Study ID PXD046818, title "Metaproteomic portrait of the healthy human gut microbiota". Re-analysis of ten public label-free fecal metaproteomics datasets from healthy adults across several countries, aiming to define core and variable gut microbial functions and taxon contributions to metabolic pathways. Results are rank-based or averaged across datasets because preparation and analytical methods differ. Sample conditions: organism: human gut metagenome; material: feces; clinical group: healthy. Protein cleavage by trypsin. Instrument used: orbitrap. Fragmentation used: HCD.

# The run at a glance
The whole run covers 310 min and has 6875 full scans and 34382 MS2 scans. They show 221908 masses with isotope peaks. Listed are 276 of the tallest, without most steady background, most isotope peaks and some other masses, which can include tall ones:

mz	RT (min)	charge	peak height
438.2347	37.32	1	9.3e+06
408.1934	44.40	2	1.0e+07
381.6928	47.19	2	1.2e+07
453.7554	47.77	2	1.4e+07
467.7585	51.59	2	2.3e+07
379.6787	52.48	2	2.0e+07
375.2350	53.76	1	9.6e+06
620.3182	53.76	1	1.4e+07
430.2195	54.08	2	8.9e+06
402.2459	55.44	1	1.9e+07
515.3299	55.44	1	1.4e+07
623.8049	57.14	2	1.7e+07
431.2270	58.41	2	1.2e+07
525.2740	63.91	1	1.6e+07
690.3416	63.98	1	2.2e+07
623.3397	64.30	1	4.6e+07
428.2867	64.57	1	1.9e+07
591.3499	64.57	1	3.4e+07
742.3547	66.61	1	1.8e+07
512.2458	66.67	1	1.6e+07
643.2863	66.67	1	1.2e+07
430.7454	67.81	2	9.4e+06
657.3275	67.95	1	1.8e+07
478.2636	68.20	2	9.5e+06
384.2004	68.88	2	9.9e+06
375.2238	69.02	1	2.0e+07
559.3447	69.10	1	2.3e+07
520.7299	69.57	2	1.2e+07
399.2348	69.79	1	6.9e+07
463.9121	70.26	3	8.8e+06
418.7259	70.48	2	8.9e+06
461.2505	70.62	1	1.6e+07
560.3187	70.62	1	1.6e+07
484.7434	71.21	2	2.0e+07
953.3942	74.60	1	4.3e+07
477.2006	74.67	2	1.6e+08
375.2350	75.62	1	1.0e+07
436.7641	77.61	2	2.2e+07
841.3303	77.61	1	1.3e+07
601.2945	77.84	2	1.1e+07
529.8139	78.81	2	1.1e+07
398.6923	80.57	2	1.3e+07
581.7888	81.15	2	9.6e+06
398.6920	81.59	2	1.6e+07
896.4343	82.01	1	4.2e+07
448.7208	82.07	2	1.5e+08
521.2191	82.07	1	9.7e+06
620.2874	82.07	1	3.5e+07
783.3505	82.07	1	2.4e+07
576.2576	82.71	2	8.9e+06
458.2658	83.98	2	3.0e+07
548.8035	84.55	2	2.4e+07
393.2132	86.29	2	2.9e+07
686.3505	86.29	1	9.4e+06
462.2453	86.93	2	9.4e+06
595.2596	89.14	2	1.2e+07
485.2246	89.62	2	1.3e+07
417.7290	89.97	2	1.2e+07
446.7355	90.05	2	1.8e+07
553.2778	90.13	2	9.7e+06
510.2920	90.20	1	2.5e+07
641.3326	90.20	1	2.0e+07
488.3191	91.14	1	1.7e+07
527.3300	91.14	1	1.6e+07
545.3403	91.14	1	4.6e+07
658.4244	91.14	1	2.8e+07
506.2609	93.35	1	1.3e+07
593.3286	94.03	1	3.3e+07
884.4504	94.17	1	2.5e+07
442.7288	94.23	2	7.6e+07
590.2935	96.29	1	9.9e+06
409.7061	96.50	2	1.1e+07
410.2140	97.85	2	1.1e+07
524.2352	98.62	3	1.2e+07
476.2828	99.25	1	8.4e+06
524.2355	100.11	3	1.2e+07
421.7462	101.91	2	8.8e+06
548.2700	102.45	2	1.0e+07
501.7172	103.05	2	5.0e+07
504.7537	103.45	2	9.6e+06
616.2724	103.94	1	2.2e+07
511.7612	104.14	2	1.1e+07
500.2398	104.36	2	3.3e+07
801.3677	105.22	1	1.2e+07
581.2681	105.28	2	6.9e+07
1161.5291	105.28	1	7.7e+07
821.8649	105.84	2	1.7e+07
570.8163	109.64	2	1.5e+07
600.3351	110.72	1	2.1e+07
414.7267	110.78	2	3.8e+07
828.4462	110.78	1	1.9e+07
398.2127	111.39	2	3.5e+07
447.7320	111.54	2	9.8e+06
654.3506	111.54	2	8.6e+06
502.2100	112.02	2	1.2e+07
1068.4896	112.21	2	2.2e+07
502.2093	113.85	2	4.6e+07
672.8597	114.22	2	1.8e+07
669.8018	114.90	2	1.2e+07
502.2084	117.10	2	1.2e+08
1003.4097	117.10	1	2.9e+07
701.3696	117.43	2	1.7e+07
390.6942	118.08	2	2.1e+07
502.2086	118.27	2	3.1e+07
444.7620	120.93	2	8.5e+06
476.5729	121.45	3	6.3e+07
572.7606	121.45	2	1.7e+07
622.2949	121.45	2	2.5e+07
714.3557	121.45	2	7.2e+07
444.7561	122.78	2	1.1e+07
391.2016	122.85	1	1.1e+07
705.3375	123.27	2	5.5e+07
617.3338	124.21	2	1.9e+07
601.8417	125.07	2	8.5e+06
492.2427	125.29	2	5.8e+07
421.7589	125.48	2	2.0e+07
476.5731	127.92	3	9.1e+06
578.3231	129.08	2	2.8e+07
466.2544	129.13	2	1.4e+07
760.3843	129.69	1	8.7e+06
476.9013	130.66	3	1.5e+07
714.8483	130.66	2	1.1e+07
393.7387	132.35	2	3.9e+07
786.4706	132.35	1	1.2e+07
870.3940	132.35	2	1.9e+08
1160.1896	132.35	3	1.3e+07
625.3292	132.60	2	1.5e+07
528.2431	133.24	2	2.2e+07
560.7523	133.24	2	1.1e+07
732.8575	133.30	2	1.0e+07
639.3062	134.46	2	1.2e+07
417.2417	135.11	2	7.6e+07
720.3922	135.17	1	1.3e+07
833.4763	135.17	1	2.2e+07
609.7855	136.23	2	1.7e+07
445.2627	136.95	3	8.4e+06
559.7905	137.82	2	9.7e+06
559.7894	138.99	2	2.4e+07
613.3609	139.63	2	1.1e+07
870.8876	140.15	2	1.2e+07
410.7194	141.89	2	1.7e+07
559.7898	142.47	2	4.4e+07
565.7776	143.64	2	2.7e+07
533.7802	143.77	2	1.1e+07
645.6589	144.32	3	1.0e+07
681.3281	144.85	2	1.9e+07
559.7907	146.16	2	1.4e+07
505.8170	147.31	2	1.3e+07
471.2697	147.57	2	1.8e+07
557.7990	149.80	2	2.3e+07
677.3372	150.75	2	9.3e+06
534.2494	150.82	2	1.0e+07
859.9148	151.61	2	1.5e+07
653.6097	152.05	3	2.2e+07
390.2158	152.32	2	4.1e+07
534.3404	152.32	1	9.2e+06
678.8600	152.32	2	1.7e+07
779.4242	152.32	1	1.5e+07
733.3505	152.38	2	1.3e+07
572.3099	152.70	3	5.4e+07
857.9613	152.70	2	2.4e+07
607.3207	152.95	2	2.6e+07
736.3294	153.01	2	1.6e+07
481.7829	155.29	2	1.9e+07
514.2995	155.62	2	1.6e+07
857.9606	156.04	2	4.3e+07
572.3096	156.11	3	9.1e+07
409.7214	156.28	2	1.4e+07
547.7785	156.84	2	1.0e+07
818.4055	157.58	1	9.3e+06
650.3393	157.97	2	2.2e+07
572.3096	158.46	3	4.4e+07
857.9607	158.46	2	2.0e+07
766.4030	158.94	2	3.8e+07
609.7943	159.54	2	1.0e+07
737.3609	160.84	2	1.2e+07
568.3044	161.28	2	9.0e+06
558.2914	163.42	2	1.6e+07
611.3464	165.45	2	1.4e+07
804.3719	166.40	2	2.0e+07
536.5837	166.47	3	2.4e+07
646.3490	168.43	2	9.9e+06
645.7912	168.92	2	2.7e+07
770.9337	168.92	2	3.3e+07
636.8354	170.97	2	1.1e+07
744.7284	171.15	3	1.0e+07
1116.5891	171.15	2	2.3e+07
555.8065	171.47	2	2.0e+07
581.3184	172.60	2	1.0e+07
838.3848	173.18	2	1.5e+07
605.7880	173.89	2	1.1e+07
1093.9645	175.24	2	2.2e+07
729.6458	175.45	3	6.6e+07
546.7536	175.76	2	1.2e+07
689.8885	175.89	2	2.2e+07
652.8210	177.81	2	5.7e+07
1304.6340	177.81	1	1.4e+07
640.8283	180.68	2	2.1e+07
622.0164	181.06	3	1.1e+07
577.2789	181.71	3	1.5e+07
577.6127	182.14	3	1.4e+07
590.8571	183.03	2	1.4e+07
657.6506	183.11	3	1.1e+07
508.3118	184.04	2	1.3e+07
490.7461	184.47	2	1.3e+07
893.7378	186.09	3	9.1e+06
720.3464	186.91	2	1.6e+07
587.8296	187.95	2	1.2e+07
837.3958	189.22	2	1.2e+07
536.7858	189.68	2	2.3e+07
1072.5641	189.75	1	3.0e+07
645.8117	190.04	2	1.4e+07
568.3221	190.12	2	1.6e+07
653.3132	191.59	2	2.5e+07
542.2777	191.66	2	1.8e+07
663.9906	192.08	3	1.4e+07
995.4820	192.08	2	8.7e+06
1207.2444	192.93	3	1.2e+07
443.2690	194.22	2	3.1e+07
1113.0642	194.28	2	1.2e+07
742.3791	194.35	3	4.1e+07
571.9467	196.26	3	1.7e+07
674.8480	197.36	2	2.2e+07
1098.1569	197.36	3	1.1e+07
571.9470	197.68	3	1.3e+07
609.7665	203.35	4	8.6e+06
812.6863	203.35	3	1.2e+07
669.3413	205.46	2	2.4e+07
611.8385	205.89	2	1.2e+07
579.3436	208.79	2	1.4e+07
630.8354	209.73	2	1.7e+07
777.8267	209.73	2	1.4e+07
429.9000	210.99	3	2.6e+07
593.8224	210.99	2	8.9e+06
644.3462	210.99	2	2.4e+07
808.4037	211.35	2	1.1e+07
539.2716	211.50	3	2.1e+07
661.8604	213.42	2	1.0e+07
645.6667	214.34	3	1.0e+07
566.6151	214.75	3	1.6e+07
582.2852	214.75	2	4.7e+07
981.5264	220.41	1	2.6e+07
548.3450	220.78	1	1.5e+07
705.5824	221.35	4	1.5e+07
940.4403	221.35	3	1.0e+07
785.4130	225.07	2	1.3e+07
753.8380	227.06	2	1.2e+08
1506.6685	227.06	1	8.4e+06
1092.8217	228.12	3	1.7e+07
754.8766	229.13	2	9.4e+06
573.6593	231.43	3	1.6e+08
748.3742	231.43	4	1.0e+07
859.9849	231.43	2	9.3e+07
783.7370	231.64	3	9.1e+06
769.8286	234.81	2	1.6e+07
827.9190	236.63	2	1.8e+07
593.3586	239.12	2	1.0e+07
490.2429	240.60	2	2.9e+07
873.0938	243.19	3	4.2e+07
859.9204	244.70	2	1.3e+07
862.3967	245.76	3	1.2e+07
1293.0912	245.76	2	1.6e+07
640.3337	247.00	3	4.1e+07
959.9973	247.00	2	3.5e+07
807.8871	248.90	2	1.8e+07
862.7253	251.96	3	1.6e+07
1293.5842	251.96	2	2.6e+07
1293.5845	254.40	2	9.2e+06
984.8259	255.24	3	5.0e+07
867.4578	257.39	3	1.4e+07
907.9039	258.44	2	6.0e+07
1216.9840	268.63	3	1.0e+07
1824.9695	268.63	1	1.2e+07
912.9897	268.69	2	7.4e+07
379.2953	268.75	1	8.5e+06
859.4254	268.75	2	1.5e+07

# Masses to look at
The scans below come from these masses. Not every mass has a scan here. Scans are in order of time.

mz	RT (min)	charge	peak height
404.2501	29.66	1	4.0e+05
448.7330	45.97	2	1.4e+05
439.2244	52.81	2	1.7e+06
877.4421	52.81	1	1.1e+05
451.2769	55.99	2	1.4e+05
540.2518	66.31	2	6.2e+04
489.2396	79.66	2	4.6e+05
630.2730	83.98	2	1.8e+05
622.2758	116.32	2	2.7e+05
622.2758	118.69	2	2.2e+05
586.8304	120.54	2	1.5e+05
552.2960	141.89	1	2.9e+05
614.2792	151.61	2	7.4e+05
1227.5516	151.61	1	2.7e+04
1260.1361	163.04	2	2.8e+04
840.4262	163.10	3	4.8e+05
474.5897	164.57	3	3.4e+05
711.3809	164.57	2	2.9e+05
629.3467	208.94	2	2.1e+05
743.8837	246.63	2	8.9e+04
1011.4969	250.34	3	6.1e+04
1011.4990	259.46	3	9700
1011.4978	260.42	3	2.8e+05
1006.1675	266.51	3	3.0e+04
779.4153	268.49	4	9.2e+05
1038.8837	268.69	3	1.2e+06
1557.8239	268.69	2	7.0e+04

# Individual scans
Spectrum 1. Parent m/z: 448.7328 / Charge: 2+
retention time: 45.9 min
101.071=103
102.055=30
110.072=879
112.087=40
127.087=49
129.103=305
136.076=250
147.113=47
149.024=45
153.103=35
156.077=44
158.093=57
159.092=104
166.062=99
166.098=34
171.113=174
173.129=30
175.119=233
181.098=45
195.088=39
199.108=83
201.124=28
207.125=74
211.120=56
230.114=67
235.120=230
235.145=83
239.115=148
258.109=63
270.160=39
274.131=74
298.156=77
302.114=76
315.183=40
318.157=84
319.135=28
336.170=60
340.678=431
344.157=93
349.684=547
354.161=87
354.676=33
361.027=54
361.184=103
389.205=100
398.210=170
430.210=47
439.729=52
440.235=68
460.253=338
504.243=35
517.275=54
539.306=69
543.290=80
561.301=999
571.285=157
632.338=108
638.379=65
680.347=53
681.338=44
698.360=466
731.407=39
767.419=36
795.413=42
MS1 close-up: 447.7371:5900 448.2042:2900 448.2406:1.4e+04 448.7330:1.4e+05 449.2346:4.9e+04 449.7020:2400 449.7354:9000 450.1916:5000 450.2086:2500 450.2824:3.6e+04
Matched peaks:
175.119	y(1) +R
361.184	y(3) +GE
561.301	y(5) +IS
795.413	y(7) +HP
398.210	y(7)^2
239.115	b(2) +TH
336.170	b(3) +P
158.093	y(1)-NH3
344.157	y(3)-NH3
430.210	y(4)-H2O
543.290	y(5)-H2O
389.205	y(7)-H2O^2
318.157	b(3)-H2O
211.120	a(2)
439.729	p-H2O^2
102.055	immonium E
110.072	immonium H
112.087	immonium R-NH3
Best candidate: THPISGER
Match confidence: about even
Close rivals: none in contention

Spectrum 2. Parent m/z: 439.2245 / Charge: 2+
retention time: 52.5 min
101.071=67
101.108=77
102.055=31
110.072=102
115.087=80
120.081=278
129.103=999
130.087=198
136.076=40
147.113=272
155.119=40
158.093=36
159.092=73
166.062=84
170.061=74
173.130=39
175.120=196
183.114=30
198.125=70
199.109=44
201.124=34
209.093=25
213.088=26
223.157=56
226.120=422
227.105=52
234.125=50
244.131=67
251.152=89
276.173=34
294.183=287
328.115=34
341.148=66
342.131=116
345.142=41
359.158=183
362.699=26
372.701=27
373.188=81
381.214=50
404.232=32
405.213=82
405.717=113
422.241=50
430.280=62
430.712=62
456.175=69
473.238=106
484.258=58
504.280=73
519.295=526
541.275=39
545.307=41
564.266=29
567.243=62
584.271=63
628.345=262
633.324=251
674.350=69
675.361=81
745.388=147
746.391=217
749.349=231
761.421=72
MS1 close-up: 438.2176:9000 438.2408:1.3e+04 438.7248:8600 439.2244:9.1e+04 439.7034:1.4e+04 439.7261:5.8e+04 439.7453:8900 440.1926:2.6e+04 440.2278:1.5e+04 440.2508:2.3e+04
Matched peaks:
147.113	y(1) +K
294.183	y(2) +F
422.241	y(3) +Q
519.295	y(4) +P
749.349	y(6) +DD
244.131	b(2) +KD
359.158	b(3) +D
584.271	b(5) +PQ
129.103	y(1)-H2O
130.087	y(1)-NH3
276.173	y(2)-H2O
404.232	y(3)-H2O
405.213	y(3)-NH3
226.120	b(2)-H2O
227.105	b(2)-NH3
341.148	b(3)-H2O
342.131	b(3)-NH3
567.243	b(5)-NH3
101.108	a(1)
430.712	p-NH3^2
213.088	int DP
328.115	int DDP
373.188	int PQF
456.175	int DDPQ
101.071	immonium Q
120.081	immonium F
Best candidate: KDDPQFK
Match confidence: almost certain
Close rivals: none in contention

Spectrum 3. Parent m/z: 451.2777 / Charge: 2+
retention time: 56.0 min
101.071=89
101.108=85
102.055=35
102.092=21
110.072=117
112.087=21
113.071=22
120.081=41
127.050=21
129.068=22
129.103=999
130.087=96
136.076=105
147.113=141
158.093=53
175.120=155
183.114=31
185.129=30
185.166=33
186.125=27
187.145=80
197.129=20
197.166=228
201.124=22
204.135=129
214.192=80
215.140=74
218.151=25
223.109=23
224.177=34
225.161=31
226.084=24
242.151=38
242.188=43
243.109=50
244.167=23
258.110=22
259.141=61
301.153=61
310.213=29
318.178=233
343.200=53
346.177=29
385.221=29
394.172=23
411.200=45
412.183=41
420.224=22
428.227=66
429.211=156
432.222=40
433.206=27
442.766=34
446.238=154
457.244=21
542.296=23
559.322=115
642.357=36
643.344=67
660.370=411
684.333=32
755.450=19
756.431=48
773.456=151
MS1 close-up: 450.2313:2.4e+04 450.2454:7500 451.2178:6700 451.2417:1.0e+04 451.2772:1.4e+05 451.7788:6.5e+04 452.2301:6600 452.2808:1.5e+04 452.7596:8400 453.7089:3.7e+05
Matched peaks:
147.113	y(1) +K
204.135	y(2) +G
318.178	y(3) +N
446.238	y(4) +Q
559.322	y(5) +L
660.370	y(6) +T
773.456	y(7) +I
242.188	b(2) +KI
755.450	b(7)
129.103	y(1)-H2O
130.087	y(1)-NH3
186.125	y(2)-H2O
301.153	y(3)-NH3
428.227	y(4)-H2O
429.211	y(4)-NH3
542.296	y(5)-NH3
642.357	y(6)-H2O
643.344	y(6)-NH3
756.431	y(7)-NH3
224.177	b(2)-H2O
225.161	b(2)-NH3
101.108	a(1)
214.192	a(2)
442.766	p-NH3^2
187.145	int IT-CO
197.129	int IT-H2O
215.140	int IT
242.151	int LQ
243.109	int QN
343.200	int TLQ
457.244	int TLQN
101.071	immonium Q
Best candidate: KITLQNGK
Match confidence: almost certain
Close rivals: none in contention

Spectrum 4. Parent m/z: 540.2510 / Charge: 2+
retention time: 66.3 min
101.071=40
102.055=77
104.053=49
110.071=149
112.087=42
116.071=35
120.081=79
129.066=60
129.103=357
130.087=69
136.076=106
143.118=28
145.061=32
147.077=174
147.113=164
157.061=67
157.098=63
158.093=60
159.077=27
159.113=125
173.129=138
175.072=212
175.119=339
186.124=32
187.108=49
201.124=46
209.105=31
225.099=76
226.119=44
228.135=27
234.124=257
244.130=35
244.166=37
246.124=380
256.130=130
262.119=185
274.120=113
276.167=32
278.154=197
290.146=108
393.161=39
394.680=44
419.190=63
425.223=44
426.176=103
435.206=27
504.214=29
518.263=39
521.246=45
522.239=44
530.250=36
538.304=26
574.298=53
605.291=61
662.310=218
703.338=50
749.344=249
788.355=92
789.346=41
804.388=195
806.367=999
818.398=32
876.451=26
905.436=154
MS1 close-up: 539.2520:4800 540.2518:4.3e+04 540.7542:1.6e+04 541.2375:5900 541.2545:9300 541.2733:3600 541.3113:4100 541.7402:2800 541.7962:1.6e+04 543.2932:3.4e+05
Matched peaks:
175.119	y(1) +R
290.146	y(2) +D
419.190	y(3) +E
518.263	y(4) +V
605.291	y(5) +S
662.310	y(6) +G
749.344	y(7) +S
806.367	y(8) +G
905.436	y(9) +V
175.072	b(2) +SS
158.093	y(1)-NH3
788.355	y(8)-H2O
789.346	y(8)-NH3
394.680	y(8)-H2O^2
157.061	b(2)-H2O
256.130	b(3)-H2O
147.077	a(2)
129.103	int VG-CO
145.061	int GS
157.098	int VG
159.113	int SV-CO
187.108	int SV
226.119	int SVG-H2O
244.130	int SVG
102.055	immonium E
112.087	immonium R-NH3
Best candidate: SSVGSGSVEDR
Match confidence: almost certain
Close rivals: none in contention

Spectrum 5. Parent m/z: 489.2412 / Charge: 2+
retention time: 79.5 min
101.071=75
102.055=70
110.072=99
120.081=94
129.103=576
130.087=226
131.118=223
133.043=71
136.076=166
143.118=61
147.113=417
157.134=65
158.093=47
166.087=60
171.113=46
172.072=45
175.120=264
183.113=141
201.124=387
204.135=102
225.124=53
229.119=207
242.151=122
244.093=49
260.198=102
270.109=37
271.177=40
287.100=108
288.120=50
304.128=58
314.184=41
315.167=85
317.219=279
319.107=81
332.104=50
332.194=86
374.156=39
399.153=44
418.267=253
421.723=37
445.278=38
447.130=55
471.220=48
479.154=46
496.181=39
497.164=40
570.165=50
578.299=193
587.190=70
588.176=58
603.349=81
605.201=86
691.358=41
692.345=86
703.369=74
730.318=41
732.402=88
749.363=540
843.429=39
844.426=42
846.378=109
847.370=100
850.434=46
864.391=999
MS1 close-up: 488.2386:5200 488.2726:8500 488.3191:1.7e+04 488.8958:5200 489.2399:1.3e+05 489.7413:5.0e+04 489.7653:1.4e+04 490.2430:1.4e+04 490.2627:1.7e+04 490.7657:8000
Matched peaks: no ion series assigned
Best candidate: unassigned

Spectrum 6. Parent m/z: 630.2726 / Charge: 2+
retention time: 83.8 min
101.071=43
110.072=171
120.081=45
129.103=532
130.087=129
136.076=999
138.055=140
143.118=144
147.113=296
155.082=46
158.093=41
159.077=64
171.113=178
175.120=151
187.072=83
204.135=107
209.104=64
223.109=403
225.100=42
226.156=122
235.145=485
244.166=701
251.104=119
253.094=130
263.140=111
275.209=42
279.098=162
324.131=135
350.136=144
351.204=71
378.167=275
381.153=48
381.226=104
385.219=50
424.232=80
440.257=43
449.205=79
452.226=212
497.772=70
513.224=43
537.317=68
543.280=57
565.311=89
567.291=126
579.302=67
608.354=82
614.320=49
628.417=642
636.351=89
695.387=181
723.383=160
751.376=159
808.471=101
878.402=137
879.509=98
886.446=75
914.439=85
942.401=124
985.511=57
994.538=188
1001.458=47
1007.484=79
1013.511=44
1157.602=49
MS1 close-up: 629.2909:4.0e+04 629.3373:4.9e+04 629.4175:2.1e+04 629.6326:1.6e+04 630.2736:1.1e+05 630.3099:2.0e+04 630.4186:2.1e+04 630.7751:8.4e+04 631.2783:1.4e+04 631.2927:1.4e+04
Matched peaks:
147.113	y(1) +K
204.135	y(2) +G
351.204	y(3) +F
942.401	y(9)
171.113	b(2) +VA
129.103	y(1)-H2O
130.087	y(1)-NH3
878.402	y(9)-CH4SO
143.118	a(2)
120.081	immonium F
Best candidate: VAM(+15.99)GGTDNM(+15.99)FGK
Match confidence: highly likely
Close rivals: none in contention
Another precursor seems to contribute: VYDALKDAHPK [z=2] - y(2) 244.166, b(2) 263.140, b(3) 378.167, y(3) 381.226, b(4) 449.205, y(5) 567.291, y(6) 695.387, y(7) 808.471, y(8) 879.509, y(9) 994.538, b(9) 1013.511, y(10) 1157.602

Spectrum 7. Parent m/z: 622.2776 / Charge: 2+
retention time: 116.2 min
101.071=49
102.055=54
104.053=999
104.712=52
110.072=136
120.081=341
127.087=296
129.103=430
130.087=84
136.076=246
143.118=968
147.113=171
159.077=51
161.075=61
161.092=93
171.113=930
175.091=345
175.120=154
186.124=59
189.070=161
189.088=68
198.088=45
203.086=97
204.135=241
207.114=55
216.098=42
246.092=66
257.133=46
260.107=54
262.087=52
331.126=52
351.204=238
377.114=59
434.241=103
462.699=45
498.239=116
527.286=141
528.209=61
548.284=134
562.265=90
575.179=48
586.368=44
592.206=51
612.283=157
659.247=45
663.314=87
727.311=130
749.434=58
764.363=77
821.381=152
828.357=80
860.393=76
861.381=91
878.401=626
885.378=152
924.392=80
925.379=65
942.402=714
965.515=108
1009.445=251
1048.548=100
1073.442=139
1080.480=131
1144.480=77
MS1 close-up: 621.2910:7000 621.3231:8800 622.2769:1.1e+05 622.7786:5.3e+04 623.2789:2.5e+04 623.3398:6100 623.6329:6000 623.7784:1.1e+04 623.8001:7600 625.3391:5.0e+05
Compared with scan 6, the neutral mass is about 15.99 Da lighter. Shared peaks include that scan's b(2), y(1), y(2), y(3) and y(9).
Matched peaks:
147.113	y(1) +K
204.135	y(2) +G
351.204	y(3) +F
498.239	y(4) +M(+15.99)
612.283	y(5) +N
727.311	y(6) +D
828.357	y(7) +T
885.378	y(8) +G
942.402	y(9) +G
1073.442	y(10) +M
1144.480	y(11) +A
171.113	b(2) +VA
129.103	y(1)-H2O
130.087	y(1)-NH3
186.124	y(2)-H2O
434.241	y(4)-CH4SO
548.284	y(5)-CH4SO
663.314	y(6)-CH4SO
764.363	y(7)-CH4SO
821.381	y(8)-CH4SO
878.401	y(9)-CH4SO
924.392	y(9)-H2O
925.379	y(9)-NH3
462.699	y(9)-H2O^2
1009.445	y(10)-CH4SO
1080.480	y(11)-CH4SO
143.118	a(2)
159.077	int GT
161.075	int MG-CO
175.091	int AM-CO
189.070	int MG
198.088	int GGT-H2O
203.086	int AM
216.098	int GGT
246.092	int MGG
260.107	int AMG
262.087	int NM(+15.99)
331.126	int TDN
377.114	int DNM(+15.99)
104.053	immonium M
120.081	immonium F
Best candidate: VAMGGTDNM(+15.99)FGK
Match confidence: almost certain
Close rivals: none in contention

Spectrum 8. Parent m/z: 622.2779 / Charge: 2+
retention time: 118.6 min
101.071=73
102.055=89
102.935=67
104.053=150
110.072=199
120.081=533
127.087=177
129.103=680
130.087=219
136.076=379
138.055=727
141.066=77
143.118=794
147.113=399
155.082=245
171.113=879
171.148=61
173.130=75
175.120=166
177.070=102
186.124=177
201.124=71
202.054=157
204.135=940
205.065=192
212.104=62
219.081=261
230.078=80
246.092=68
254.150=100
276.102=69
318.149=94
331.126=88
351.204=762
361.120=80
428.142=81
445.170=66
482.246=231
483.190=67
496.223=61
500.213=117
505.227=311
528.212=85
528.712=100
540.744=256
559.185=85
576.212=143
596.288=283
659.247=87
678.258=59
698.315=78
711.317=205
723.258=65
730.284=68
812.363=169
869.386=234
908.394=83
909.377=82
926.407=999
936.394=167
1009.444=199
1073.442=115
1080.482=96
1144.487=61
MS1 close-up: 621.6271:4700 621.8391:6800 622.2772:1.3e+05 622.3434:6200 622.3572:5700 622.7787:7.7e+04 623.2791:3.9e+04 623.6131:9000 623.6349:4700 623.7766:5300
The same precursor as scan 7, but 2 min later. A modification may sit on another residue here, which would move the fragments between the two sites. Shared peaks include that scan's b(2), y(1), y(2), y(3), y(10) and y(11).
Matched peaks:
147.113	y(1) +K
204.135	y(2) +G
351.204	y(3) +F
482.246	y(4) +M
596.288	y(5) +N
711.317	y(6) +D
812.363	y(7) +T
869.386	y(8) +G
926.407	y(9) +G
1073.442	y(10) +M(+15.99)
1144.487	y(11) +A
171.113	b(2) +VA
318.149	b(3) +M(+15.99)
129.103	y(1)-H2O
130.087	y(1)-NH3
186.124	y(2)-H2O
908.394	y(9)-H2O
909.377	y(9)-NH3
1009.444	y(10)-CH4SO
528.712	y(10)-NH3^2
1080.482	y(11)-CH4SO
254.150	b(3)-CH4SO
698.315	b(8)-CH4SO
143.118	a(2)
177.070	int M(+15.99)G-CO
205.065	int M(+15.99)G
219.081	int AM(+15.99)
230.078	int DN
246.092	int NM
276.102	int AM(+15.99)G
331.126	int TDN
361.120	int DNM
104.053	immonium M
120.081	immonium F
Best candidate: VAM(+15.99)GGTDNMFGK
Match confidence: almost certain
Close rivals: none in contention

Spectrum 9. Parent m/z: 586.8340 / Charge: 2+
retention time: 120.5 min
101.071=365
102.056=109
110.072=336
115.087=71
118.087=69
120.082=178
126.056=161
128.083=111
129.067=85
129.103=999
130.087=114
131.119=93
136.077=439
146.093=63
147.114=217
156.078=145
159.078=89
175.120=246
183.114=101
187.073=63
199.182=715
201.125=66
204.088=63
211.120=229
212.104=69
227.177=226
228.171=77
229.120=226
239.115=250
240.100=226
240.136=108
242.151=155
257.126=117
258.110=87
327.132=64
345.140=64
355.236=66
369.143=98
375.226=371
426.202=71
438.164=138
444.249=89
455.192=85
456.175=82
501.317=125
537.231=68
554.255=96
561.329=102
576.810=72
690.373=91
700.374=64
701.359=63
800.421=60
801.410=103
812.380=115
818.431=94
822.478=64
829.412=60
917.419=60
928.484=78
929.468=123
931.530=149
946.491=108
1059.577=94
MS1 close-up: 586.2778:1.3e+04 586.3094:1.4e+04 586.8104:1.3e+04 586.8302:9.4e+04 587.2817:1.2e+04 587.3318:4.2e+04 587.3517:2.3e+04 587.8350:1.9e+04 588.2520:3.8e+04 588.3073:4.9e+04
Matched peaks:
118.087	y(1) +V
375.226	y(3) +KE
561.329	y(5) +SV
690.373	y(6) +E
818.431	y(7) +Q
946.491	y(8) +Q
1059.577	y(9) +L
227.177	b(2) +IL
355.236	b(3) +Q
229.120	y(2)-H2O
800.421	y(7)-H2O
801.410	y(7)-NH3
928.484	y(8)-H2O
929.468	y(8)-NH3
199.182	a(2)
327.132	int QES-H2O
345.140	int QES
444.249	int ESVK
101.071	immonium Q
102.056	immonium E
Best candidate: ILQQESVKEV
Match confidence: almost certain
Close rivals: none in contention

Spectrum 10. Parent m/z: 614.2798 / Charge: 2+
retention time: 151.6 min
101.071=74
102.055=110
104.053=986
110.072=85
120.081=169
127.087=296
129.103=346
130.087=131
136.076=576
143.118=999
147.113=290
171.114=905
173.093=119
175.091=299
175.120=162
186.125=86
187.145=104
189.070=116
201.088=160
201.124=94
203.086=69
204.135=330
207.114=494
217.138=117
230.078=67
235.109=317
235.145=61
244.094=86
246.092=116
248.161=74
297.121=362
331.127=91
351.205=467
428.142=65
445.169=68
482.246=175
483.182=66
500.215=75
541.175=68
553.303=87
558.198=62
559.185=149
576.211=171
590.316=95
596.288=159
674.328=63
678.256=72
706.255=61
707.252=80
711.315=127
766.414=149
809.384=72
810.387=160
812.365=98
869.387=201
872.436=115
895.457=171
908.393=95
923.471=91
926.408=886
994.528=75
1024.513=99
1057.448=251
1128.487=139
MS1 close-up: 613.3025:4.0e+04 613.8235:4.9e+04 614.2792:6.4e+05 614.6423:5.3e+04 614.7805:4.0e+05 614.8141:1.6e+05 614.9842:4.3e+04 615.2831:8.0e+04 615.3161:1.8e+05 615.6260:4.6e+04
Relative to scan 7, the neutral mass is about 16.00 Da lighter. Recurring here: that scan's b(2), y(1), y(2) and y(3). Shifted by that mass: scan 7's y(4) to 482.246, y(5) to 596.288, y(6) to 711.315, y(7) to 812.365, y(8) to 869.387.
Matched peaks:
147.113	y(1) +K
204.135	y(2) +G
351.205	y(3) +F
482.246	y(4) +M
596.288	y(5) +N
711.315	y(6) +D
812.365	y(7) +T
869.387	y(8) +G
926.408	y(9) +G
1057.448	y(10) +M
1128.487	y(11) +A
171.114	b(2) +VA
129.103	y(1)-H2O
130.087	y(1)-NH3
186.125	y(2)-H2O
908.393	y(9)-H2O
143.118	a(2)
175.091	int AM-CO
189.070	int MG
203.086	int AM
230.078	int DN
246.092	int NM
331.127	int TDN
104.053	immonium M
120.081	immonium F
Best candidate: VAMGGTDNMFGK
Match confidence: almost certain
Close rivals: none in contention

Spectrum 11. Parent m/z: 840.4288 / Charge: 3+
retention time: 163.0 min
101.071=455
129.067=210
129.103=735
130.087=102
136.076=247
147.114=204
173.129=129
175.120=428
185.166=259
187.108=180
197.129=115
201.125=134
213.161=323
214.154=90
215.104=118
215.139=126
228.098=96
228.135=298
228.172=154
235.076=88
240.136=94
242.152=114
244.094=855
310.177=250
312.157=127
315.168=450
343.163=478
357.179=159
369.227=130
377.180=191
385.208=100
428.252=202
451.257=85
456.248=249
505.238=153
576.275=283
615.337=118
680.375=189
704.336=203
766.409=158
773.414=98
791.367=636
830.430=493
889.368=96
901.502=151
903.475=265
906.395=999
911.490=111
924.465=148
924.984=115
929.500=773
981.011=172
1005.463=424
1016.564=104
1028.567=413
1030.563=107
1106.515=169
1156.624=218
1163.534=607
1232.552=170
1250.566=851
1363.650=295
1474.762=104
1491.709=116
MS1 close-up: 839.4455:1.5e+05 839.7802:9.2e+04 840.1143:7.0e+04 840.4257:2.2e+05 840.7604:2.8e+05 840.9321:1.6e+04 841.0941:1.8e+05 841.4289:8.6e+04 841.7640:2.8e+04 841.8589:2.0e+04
Matched peaks:
175.120	y(1) +R
377.180	y(3) +SD
505.238	y(4) +Q
576.275	y(5) +A
704.336	y(6) +Q
791.367	y(7) +S
906.395	y(8) +D
1005.463	y(9) +V
1106.515	y(10) +T
1163.534	y(11) +G
1250.566	y(12) +S
1363.650	y(13) +L
1491.709	y(14) +Q
228.172	b(2) +VK
773.414	b(7)
830.430	b(8) +G
929.500	b(9) +V
1028.567	b(10) +V
1156.624	b(11) +Q
889.368	y(8)-NH3
1232.552	y(12)-H2O
911.490	b(9)-H2O
456.248	b(9)-H2O^2
901.502	a(9)
173.129	int LS-CO
187.108	int VD-CO
201.125	int LS
214.154	int QL-CO
215.104	int VD
228.135	int VQ
242.152	int QL
428.252	int VQLS
101.071	immonium Q
Best candidate: VKVETTDGVVQLSGTVDSQAQSDR
Match confidence: almost certain
Close rivals: none in contention

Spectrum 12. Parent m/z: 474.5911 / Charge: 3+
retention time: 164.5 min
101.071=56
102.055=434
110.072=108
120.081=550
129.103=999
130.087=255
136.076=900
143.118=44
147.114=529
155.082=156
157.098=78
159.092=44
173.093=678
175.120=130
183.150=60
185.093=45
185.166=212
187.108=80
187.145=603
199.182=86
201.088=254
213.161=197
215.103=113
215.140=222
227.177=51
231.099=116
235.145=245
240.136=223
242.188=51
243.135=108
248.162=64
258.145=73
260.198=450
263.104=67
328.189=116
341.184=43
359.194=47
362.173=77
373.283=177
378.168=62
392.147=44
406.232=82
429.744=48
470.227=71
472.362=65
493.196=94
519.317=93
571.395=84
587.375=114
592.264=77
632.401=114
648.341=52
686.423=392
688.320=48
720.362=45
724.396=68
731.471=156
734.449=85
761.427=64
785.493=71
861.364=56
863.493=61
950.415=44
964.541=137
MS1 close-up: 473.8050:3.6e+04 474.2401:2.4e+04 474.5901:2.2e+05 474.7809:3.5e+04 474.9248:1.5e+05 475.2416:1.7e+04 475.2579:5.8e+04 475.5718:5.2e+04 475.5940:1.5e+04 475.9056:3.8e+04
Matched peaks:
147.114	y(1) +K
260.198	y(2) +L
373.283	y(3) +I
187.145	y(3)^2
587.375	y(5) +DV
734.449	y(6) +F
863.493	y(7) +E
964.541	y(8) +T
201.088	b(2) +AE
688.320	b(6)
950.415	b(8) +FD
129.103	y(1)-H2O
130.087	y(1)-NH3
242.188	y(2)-H2O
173.093	a(2)
328.189	int DVI
341.184	int EKT-H2O
359.194	int EKT
362.173	int FDV
378.168	int TEF
392.147	int EFD
493.196	int TEFD
102.055	immonium E
120.081	immonium F
Best candidate: AEEKTEFDVILK
Match confidence: almost certain
Close rivals: none in contention

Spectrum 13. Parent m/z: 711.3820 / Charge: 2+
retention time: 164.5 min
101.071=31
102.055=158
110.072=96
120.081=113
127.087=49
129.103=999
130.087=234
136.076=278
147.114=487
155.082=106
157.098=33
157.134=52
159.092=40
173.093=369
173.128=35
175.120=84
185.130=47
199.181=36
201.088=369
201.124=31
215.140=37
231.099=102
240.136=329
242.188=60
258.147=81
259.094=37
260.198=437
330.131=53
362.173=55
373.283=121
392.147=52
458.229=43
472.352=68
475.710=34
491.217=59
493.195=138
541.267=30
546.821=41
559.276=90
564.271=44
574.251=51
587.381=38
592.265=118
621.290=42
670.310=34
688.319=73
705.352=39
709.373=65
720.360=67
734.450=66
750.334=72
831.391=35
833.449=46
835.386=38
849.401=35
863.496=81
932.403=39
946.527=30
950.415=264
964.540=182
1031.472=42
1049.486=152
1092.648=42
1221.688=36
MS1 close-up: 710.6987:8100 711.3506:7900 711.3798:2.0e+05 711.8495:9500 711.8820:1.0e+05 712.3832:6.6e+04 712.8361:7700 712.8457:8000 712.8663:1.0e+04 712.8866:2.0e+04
The same neutral mass as scan 12, at another charge and at about the same time. Shared peaks include scan 12's b(8), y(1), y(2), y(3), y(5), y(6), y(7) and y(8).
Matched peaks:
147.114	y(1) +K
260.198	y(2) +L
373.283	y(3) +I
472.352	y(4) +V
587.381	y(5) +D
734.450	y(6) +F
863.496	y(7) +E
964.540	y(8) +T
546.821	y(9)^2 +K
1221.688	y(10) +E
201.088	b(2) +AE
330.131	b(3) +E
458.229	b(4) +K
559.276	b(5) +T
688.319	b(6) +E
835.386	b(7) +F
950.415	b(8) +D
475.710	b(8)^2
1049.486	b(9) +V
129.103	y(1)-H2O
130.087	y(1)-NH3
242.188	y(2)-H2O
946.527	y(8)-H2O
541.267	b(5)-H2O
670.310	b(6)-H2O
932.403	b(8)-H2O
1031.472	b(9)-H2O
173.093	a(2)
231.099	int TE
240.136	int EK-H2O
258.147	int EK
259.094	int EE
362.173	int FDV
392.147	int EFD
491.217	int EFDV
493.195	int TEFD
102.055	immonium E
120.081	immonium F
Best candidate: AEEKTEFDVILK
Match confidence: almost certain
Close rivals: none in contention

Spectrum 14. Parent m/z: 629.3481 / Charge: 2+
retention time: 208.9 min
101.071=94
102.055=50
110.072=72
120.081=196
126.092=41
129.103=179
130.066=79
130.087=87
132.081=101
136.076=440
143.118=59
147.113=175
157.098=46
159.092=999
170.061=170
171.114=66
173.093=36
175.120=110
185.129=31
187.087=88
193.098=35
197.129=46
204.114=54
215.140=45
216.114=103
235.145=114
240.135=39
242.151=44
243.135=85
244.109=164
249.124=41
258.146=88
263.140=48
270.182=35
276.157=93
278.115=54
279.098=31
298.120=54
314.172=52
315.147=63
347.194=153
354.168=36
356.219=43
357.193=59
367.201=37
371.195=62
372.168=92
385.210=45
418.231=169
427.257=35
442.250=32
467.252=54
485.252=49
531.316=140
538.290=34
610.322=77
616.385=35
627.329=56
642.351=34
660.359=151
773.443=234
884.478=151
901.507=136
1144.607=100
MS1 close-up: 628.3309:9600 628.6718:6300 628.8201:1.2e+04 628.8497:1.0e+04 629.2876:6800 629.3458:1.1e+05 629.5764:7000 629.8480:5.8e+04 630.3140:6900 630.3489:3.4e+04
Matched peaks:
147.113	y(1) +K
276.157	y(2) +E
347.194	y(3) +A
418.231	y(4) +A
531.316	y(5) +L
660.359	y(6) +E
773.443	y(7) +L
901.507	y(8) +Q
1144.607	y(10) +GW
171.114	b(2) +IG
357.193	b(3) +W
485.252	b(4) +Q
129.103	y(1)-H2O
130.087	y(1)-NH3
258.146	y(2)-H2O
642.351	y(6)-H2O
884.478	y(8)-NH3
442.250	y(8)-H2O^2
143.118	a(2)
185.129	int LA
215.140	int LE-CO
216.114	int GW-CO
242.151	int QL
243.135	int LE
244.109	int GW
314.172	int ELA
315.147	int WQ
356.219	int LEL
371.195	int QLE
372.168	int GWQ
385.210	int ELAA
427.257	int LELA
101.071	immonium Q
102.055	immonium E
159.092	immonium W
Best candidate: IGWQLELAAEK
Match confidence: almost certain
Close rivals: none in contention

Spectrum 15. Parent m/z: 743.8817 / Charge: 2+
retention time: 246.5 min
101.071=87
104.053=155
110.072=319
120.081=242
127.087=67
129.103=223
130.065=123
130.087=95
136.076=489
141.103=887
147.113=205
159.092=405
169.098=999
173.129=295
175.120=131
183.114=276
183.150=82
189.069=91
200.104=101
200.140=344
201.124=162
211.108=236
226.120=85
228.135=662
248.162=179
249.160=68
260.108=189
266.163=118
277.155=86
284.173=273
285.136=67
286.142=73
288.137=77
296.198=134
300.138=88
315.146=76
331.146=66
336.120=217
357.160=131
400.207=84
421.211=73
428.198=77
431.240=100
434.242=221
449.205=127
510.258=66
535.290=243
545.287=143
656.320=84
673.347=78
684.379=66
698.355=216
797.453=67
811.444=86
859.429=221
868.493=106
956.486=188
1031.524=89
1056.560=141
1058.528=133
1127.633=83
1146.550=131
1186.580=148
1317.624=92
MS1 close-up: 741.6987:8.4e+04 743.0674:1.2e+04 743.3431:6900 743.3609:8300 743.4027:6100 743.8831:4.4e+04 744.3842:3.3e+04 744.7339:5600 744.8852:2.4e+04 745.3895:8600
Matched peaks:
147.113	y(1) +K
248.162	y(2) +T
434.242	y(3) +W
535.290	y(4) +T
698.355	y(5) +Y
811.444	y(6) +I
1031.524	y(8) +GY
1146.550	y(9) +D
228.135	b(2) +LN
129.103	y(1)-H2O
130.087	y(1)-NH3
956.486	y(7)-H2O
211.108	b(2)-NH3
200.140	a(2)
286.142	int IDG
336.120	int DGY
449.205	int IDGY
136.076	immonium Y
159.092	immonium W
Best candidate: LNIDGYIYTWTK
Match confidence: almost certain
Close rivals: none in contention

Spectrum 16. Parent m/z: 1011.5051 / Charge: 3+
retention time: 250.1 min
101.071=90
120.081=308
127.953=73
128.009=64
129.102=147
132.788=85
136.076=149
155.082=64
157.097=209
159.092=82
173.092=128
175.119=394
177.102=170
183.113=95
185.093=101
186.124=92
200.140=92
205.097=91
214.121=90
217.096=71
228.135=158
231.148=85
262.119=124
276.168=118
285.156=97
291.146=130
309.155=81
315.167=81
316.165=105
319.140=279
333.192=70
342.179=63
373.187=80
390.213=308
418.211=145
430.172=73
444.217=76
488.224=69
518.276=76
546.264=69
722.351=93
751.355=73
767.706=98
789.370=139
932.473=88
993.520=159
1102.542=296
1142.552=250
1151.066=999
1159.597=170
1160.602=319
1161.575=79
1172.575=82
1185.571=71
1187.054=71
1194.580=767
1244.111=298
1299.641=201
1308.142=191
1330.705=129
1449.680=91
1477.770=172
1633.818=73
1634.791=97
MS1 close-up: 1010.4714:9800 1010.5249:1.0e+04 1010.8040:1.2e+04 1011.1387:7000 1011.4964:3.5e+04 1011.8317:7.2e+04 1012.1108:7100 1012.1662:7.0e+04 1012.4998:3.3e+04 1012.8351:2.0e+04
Matched peaks:
175.119	y(1) +R
789.370	y(5)
932.473	y(14)^2
1102.542	y(17)^2 +PNE
1151.066	y(18)^2 +P
1194.580	y(19)^2 +S
1244.111	y(20)^2 +V
1308.142	y(21)^2 +Q
205.097	b(2) +GF
262.119	b(3) +G
319.140	b(4) +G
418.211	b(5) +V
546.264	b(6) +Q
1172.575	y(8)-NH3
1449.680	y(10)-NH3
1142.552	y(18)-NH3^2
1185.571	y(19)-H2O^2
1299.641	y(21)-NH3^2
177.102	a(2)
291.146	a(4)
390.213	a(5)
518.276	a(6)
129.102	int GV-CO
157.097	int GV
185.093	int SP
186.124	int NV-CO
200.140	int VQ-CO
214.121	int NV
228.135	int VQ
285.156	int GVQ
309.155	int PPN
315.167	int QVS
342.179	int GGVQ
101.071	immonium Q
120.081	immonium F
136.076	immonium Y
159.092	immonium W
Best candidate: GFGGVQVSPPNENVAIYNPFRP(+15.99)WWER
Match confidence: less likely
Close rivals: GFGGVQVSPPNENVAIYNPFRPWW(+15.99)ER (less likely); GFGGVQVSPPNENVAIYNPFRPW(+15.99)WER (less likely)
Localization is not certain.

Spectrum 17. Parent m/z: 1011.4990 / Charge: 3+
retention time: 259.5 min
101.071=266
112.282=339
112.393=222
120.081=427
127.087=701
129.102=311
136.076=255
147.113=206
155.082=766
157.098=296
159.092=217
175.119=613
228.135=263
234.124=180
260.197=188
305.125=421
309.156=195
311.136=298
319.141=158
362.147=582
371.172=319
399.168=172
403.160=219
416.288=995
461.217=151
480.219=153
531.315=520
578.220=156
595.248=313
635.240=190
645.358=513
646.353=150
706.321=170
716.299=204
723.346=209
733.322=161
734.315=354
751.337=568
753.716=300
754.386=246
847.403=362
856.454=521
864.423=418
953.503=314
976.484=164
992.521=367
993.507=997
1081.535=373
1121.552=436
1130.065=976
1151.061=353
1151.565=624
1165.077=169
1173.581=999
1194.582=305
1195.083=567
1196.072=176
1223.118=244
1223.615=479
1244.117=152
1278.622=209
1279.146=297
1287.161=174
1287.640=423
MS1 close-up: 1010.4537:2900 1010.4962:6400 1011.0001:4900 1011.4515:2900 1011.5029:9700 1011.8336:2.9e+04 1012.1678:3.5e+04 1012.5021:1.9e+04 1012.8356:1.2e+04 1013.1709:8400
Matched peaks:
175.119	y(1) +R
1287.640	y(9)
1151.061	y(18)^2
1194.582	y(19)^2 +S
1244.117	y(20)^2 +V
319.141	b(4)
1121.552	b(21)-H2O^2
234.124	a(3)
101.071	immonium Q
120.081	immonium F
136.076	immonium Y
159.092	immonium W
1151.565	y(18)^2 iso1
1195.083	y(19)^2 iso1
Best candidate: GFGGVQVSPP(+15.99)NENVAIYNPFRPWWER
Match confidence: less likely
Close rivals: GFGGVQVSP(+15.99)PNENVAIYNPFRPWWER (less likely)
Localization is not certain.

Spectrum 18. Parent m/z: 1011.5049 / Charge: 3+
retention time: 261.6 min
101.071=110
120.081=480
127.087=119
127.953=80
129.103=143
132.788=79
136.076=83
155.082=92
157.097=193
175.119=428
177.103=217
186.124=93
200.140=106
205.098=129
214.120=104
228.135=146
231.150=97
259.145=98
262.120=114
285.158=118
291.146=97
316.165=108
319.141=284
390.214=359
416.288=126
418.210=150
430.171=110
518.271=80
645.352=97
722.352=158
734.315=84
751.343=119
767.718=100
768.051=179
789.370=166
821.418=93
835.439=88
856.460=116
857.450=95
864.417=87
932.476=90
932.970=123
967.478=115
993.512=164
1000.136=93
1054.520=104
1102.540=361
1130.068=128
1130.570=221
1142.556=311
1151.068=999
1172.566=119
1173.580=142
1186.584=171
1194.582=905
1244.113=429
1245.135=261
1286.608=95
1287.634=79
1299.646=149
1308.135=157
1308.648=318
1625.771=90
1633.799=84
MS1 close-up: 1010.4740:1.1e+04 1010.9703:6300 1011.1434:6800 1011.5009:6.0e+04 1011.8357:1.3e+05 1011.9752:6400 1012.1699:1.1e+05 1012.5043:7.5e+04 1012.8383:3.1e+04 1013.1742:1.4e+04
Matched peaks: no ion series assigned
Best candidate: unknown

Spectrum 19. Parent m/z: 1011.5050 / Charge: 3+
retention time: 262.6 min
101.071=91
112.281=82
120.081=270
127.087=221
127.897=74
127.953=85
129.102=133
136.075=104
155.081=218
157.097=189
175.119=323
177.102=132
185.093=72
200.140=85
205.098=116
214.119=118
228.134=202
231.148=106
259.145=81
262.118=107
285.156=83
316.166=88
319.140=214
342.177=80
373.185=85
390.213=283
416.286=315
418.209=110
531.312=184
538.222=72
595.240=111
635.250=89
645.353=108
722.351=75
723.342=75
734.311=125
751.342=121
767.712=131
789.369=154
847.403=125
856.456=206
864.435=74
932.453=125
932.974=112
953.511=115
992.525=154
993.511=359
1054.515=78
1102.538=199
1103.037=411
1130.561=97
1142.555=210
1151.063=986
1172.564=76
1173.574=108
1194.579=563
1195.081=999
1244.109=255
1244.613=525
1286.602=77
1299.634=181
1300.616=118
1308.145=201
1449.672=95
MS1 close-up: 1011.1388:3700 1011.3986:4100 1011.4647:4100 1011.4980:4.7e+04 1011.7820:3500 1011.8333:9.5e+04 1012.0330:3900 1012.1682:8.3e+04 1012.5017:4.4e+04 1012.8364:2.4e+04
Matched peaks:
175.119	y(1) +R
789.369	y(5)
1102.538	y(17)^2
1151.063	y(18)^2 +P
1194.579	y(19)^2 +S
1244.109	y(20)^2 +V
1308.145	y(21)^2 +Q
205.098	b(2) +GF
262.118	b(3) +G
319.140	b(4) +G
418.209	b(5) +V
1172.564	y(8)-NH3
1286.602	y(9)-NH3
1449.672	y(10)-NH3
1142.555	y(18)-NH3^2
1299.634	y(21)-NH3^2
177.102	a(2)
390.213	a(5)
214.119	int GGV
285.156	int GVQ
342.177	int GGVQ
101.071	immonium Q
120.081	immonium F
136.075	immonium Y
1103.037	y(17)^2 iso1
1173.574	y(8)-NH3 iso1
1195.081	y(19)^2 iso1
1244.613	y(20)^2 iso1
Best candidate: GFGGVQVSPPNENVAIYNPFRP(+15.99)WWER
Match confidence: less likely
Close rivals: GFGGVQVSPPNENVAIYNPFRPW(+15.99)WER (less likely); GFGGVQVSPPNENVAIYNPFRPWW(+15.99)ER (less likely)
Localization is not certain.

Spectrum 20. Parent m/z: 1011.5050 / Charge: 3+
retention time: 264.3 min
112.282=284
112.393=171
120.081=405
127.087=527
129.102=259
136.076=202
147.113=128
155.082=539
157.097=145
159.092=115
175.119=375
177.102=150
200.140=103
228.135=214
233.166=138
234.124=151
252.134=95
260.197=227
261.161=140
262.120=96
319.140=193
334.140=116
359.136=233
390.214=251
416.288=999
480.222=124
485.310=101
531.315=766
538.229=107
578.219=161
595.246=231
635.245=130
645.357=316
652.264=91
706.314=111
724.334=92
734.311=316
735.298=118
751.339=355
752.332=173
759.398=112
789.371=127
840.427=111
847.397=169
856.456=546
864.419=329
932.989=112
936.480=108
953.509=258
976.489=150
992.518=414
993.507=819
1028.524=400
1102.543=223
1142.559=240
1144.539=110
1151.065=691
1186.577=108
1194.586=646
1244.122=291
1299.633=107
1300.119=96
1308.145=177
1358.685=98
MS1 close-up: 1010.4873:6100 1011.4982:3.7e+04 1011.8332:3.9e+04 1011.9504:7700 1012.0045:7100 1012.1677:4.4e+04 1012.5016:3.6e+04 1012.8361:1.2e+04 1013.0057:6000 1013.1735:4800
Matched peaks:
175.119	y(1) +R
789.371	y(5)
1102.543	y(17)^2
1151.065	y(18)^2 +P
1194.586	y(19)^2 +S
1244.122	y(20)^2 +V
1308.145	y(21)^2 +Q
262.120	b(3) +GFG
319.140	b(4) +G
1142.559	y(18)-NH3^2
1299.633	y(21)-NH3^2
177.102	a(2)
234.124	a(3)
120.081	immonium F
136.076	immonium Y
159.092	immonium W
Best candidate: GFGGVQVSPPNENVAIYNPFRP(+15.99)WWER
Match confidence: less likely
Close rivals: GFGGVQVSPPNENVAIYNPFRPW(+15.99)WER (less likely); GFGGVQVSPPNENVAIYNPFRPWW(+15.99)ER (less likely)
Localization is not certain.

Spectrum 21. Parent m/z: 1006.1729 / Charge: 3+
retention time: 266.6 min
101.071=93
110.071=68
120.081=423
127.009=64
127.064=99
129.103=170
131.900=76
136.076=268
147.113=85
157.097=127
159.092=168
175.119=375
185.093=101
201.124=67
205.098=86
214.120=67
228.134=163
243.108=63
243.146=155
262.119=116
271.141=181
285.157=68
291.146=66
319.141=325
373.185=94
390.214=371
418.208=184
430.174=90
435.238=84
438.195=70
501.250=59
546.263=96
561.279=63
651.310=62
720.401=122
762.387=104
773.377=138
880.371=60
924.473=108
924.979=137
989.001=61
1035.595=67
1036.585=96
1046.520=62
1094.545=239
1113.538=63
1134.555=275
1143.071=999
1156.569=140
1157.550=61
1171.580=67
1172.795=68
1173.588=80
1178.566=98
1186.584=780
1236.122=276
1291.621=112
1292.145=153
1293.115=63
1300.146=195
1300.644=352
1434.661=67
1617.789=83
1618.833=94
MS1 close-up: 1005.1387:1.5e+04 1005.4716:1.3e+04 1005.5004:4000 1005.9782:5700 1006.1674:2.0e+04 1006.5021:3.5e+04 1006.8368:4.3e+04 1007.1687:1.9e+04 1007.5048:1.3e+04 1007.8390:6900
Matched peaks:
175.119	y(1) +R
773.377	y(5)
1173.588	y(8) +PFR
924.473	y(14)^2
989.001	y(15)^2 +E
1094.545	y(17)^2 +PN
1143.071	y(18)^2 +P
1186.584	y(19)^2 +S
1236.122	y(20)^2 +V
1300.146	y(21)^2 +Q
205.098	b(2) +GF
262.119	b(3) +G
319.141	b(4) +G
418.208	b(5) +V
546.263	b(6) +Q
1156.569	y(8)-NH3
1617.789	y(12)-NH3
1134.555	y(18)-NH3^2
1291.621	y(21)-NH3^2
291.146	a(4)
390.214	a(5)
129.103	int GV-CO
157.097	int GV
185.093	int SP
214.120	int NV
228.134	int VQ
285.157	int GVQ
651.310	int PPNENV
101.071	immonium Q
120.081	immonium F
136.076	immonium Y
159.092	immonium W
924.979	y(14)^2 iso1
1300.644	y(21)^2 iso1
Best candidate: GFGGVQVSPPNENVAIYNPFRPWWER
Match confidence: almost certain
Close rivals: none in contention

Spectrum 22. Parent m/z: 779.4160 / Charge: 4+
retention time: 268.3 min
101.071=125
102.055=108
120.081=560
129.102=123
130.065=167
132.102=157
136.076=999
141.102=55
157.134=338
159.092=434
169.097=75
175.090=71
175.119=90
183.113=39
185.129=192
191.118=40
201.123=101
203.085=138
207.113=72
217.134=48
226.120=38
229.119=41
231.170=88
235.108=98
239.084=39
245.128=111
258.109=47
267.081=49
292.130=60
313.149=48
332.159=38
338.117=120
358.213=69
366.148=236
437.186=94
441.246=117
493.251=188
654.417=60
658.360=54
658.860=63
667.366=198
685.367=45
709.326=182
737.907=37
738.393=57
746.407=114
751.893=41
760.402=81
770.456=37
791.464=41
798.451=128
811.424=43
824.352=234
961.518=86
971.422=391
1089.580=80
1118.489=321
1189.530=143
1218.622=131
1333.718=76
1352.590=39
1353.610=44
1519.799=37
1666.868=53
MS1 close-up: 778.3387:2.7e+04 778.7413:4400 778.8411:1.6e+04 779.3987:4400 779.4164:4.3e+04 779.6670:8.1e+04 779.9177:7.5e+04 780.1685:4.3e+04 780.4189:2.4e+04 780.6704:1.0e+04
Matched peaks:
132.102	y(1) +I
231.170	y(2) +V
185.129	b(2) +AI
654.417	b(6)
1333.718	b(12)
667.366	b(12)^2
1519.799	b(13) +W
760.402	b(13)^2
1666.868	b(14) +F
746.407	y(6)-H2O
658.360	b(12)-H2O^2
751.893	b(13)-NH3^2
157.134	a(2)
141.102	int PA-CO
169.097	int PA
201.123	int LD-CO
217.134	int FP-CO
226.120	int PAG
229.119	int LD
245.128	int FP
258.109	int QE
292.130	int YQ
313.149	int PAGS
358.213	int PFI
441.246	int PAGSK
101.071	immonium Q
102.055	immonium E
120.081	immonium F
136.076	immonium Y
159.092	immonium W
658.860	b(12)-H2O^2 iso1
Best candidate: AILDKLHNLNSNWFPAGSKPFIYQEVI
Match confidence: highly likely
Close rivals: none in contention

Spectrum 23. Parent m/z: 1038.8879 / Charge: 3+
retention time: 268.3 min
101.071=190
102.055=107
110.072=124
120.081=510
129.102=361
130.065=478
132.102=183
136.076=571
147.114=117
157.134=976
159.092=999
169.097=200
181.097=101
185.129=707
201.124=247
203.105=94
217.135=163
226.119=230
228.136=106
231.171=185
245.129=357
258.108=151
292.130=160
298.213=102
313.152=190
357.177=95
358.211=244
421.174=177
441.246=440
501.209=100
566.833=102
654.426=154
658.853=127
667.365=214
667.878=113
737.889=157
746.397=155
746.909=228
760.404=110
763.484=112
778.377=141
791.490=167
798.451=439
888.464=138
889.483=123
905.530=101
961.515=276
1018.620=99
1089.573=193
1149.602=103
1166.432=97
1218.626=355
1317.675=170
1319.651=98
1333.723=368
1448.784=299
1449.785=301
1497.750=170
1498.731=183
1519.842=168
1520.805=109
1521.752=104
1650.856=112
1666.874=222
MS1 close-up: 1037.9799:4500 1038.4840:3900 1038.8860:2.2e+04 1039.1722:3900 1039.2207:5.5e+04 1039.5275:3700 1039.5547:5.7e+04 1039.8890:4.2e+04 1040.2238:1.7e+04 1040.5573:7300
The same neutral mass as scan 22, at another charge and at about the same time. Shared peaks include scan 22's b(2), b(6), b(12), b(12)^2, b(13)^2, b(14), y(1) and y(2).
Matched peaks:
132.102	y(1) +I
231.171	y(2) +V
1448.784	y(13)
185.129	b(2) +AI
298.213	b(3) +L
654.426	b(6) +DKL
905.530	b(8) +HN
566.833	b(10)^2 +LN
1333.723	b(12) +SN
667.365	b(12)^2
760.404	b(13)^2 +W
1666.874	b(14) +F
658.853	b(12)-NH3^2
157.134	a(2)
169.097	int PA
217.135	int FP-CO
226.119	int PAG
228.136	int NL
245.129	int FP
258.108	int QE
292.130	int YQ
313.152	int PAGS
357.177	int QEV
358.211	int PFI
421.174	int YQE
441.246	int PAGSK
778.377	int PFIYQE
101.071	immonium Q
102.055	immonium E
110.072	immonium H
120.081	immonium F
136.076	immonium Y
159.092	immonium W
1449.785	y(13) iso1
Best candidate: AILDKLHNLNSNWFPAGSKPFIYQEVI
Match confidence: highly likely
Close rivals: none in contention

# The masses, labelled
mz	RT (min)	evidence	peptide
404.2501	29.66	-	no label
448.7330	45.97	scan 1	THPISGER (only a guess)
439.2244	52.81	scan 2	KDDPQFK
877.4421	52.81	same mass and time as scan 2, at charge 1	KDDPQFK
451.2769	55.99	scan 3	KITLQNGK
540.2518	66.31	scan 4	SSVGSGSVEDR
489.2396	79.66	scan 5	no label
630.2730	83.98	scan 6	VAM(+15.99)GGTDNM(+15.99)FGK
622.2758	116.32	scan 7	VAMGGTDNM(+15.99)FGK
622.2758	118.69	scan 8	VAM(+15.99)GGTDNMFGK
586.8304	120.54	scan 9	ILQQESVKEV
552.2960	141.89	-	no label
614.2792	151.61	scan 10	VAMGGTDNMFGK
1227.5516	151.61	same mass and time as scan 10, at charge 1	VAMGGTDNMFGK
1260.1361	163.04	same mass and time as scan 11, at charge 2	VKVETTDGVVQLSGTVDSQAQSDR
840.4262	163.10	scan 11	VKVETTDGVVQLSGTVDSQAQSDR
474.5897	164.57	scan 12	AEEKTEFDVILK
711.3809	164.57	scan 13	AEEKTEFDVILK
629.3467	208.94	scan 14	IGWQLELAAEK
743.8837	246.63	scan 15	LNIDGYIYTWTK
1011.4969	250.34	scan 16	GFGGVQVSPPNENVAIYNPFRP(+15.99)WWER (only a guess)
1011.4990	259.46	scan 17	GFGGVQVSPP(+15.99)NENVAIYNPFRPWWER (only a guess)
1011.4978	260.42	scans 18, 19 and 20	GFGGVQVSPPNENVAIYNPFRP(+15.99)WWER (only a guess)
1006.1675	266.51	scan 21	GFGGVQVSPPNENVAIYNPFRPWWER
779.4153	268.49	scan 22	AILDKLHNLNSNWFPAGSKPFIYQEVI
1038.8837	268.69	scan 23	AILDKLHNLNSNWFPAGSKPFIYQEVI
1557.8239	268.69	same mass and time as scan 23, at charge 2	AILDKLHNLNSNWFPAGSKPFIYQEVI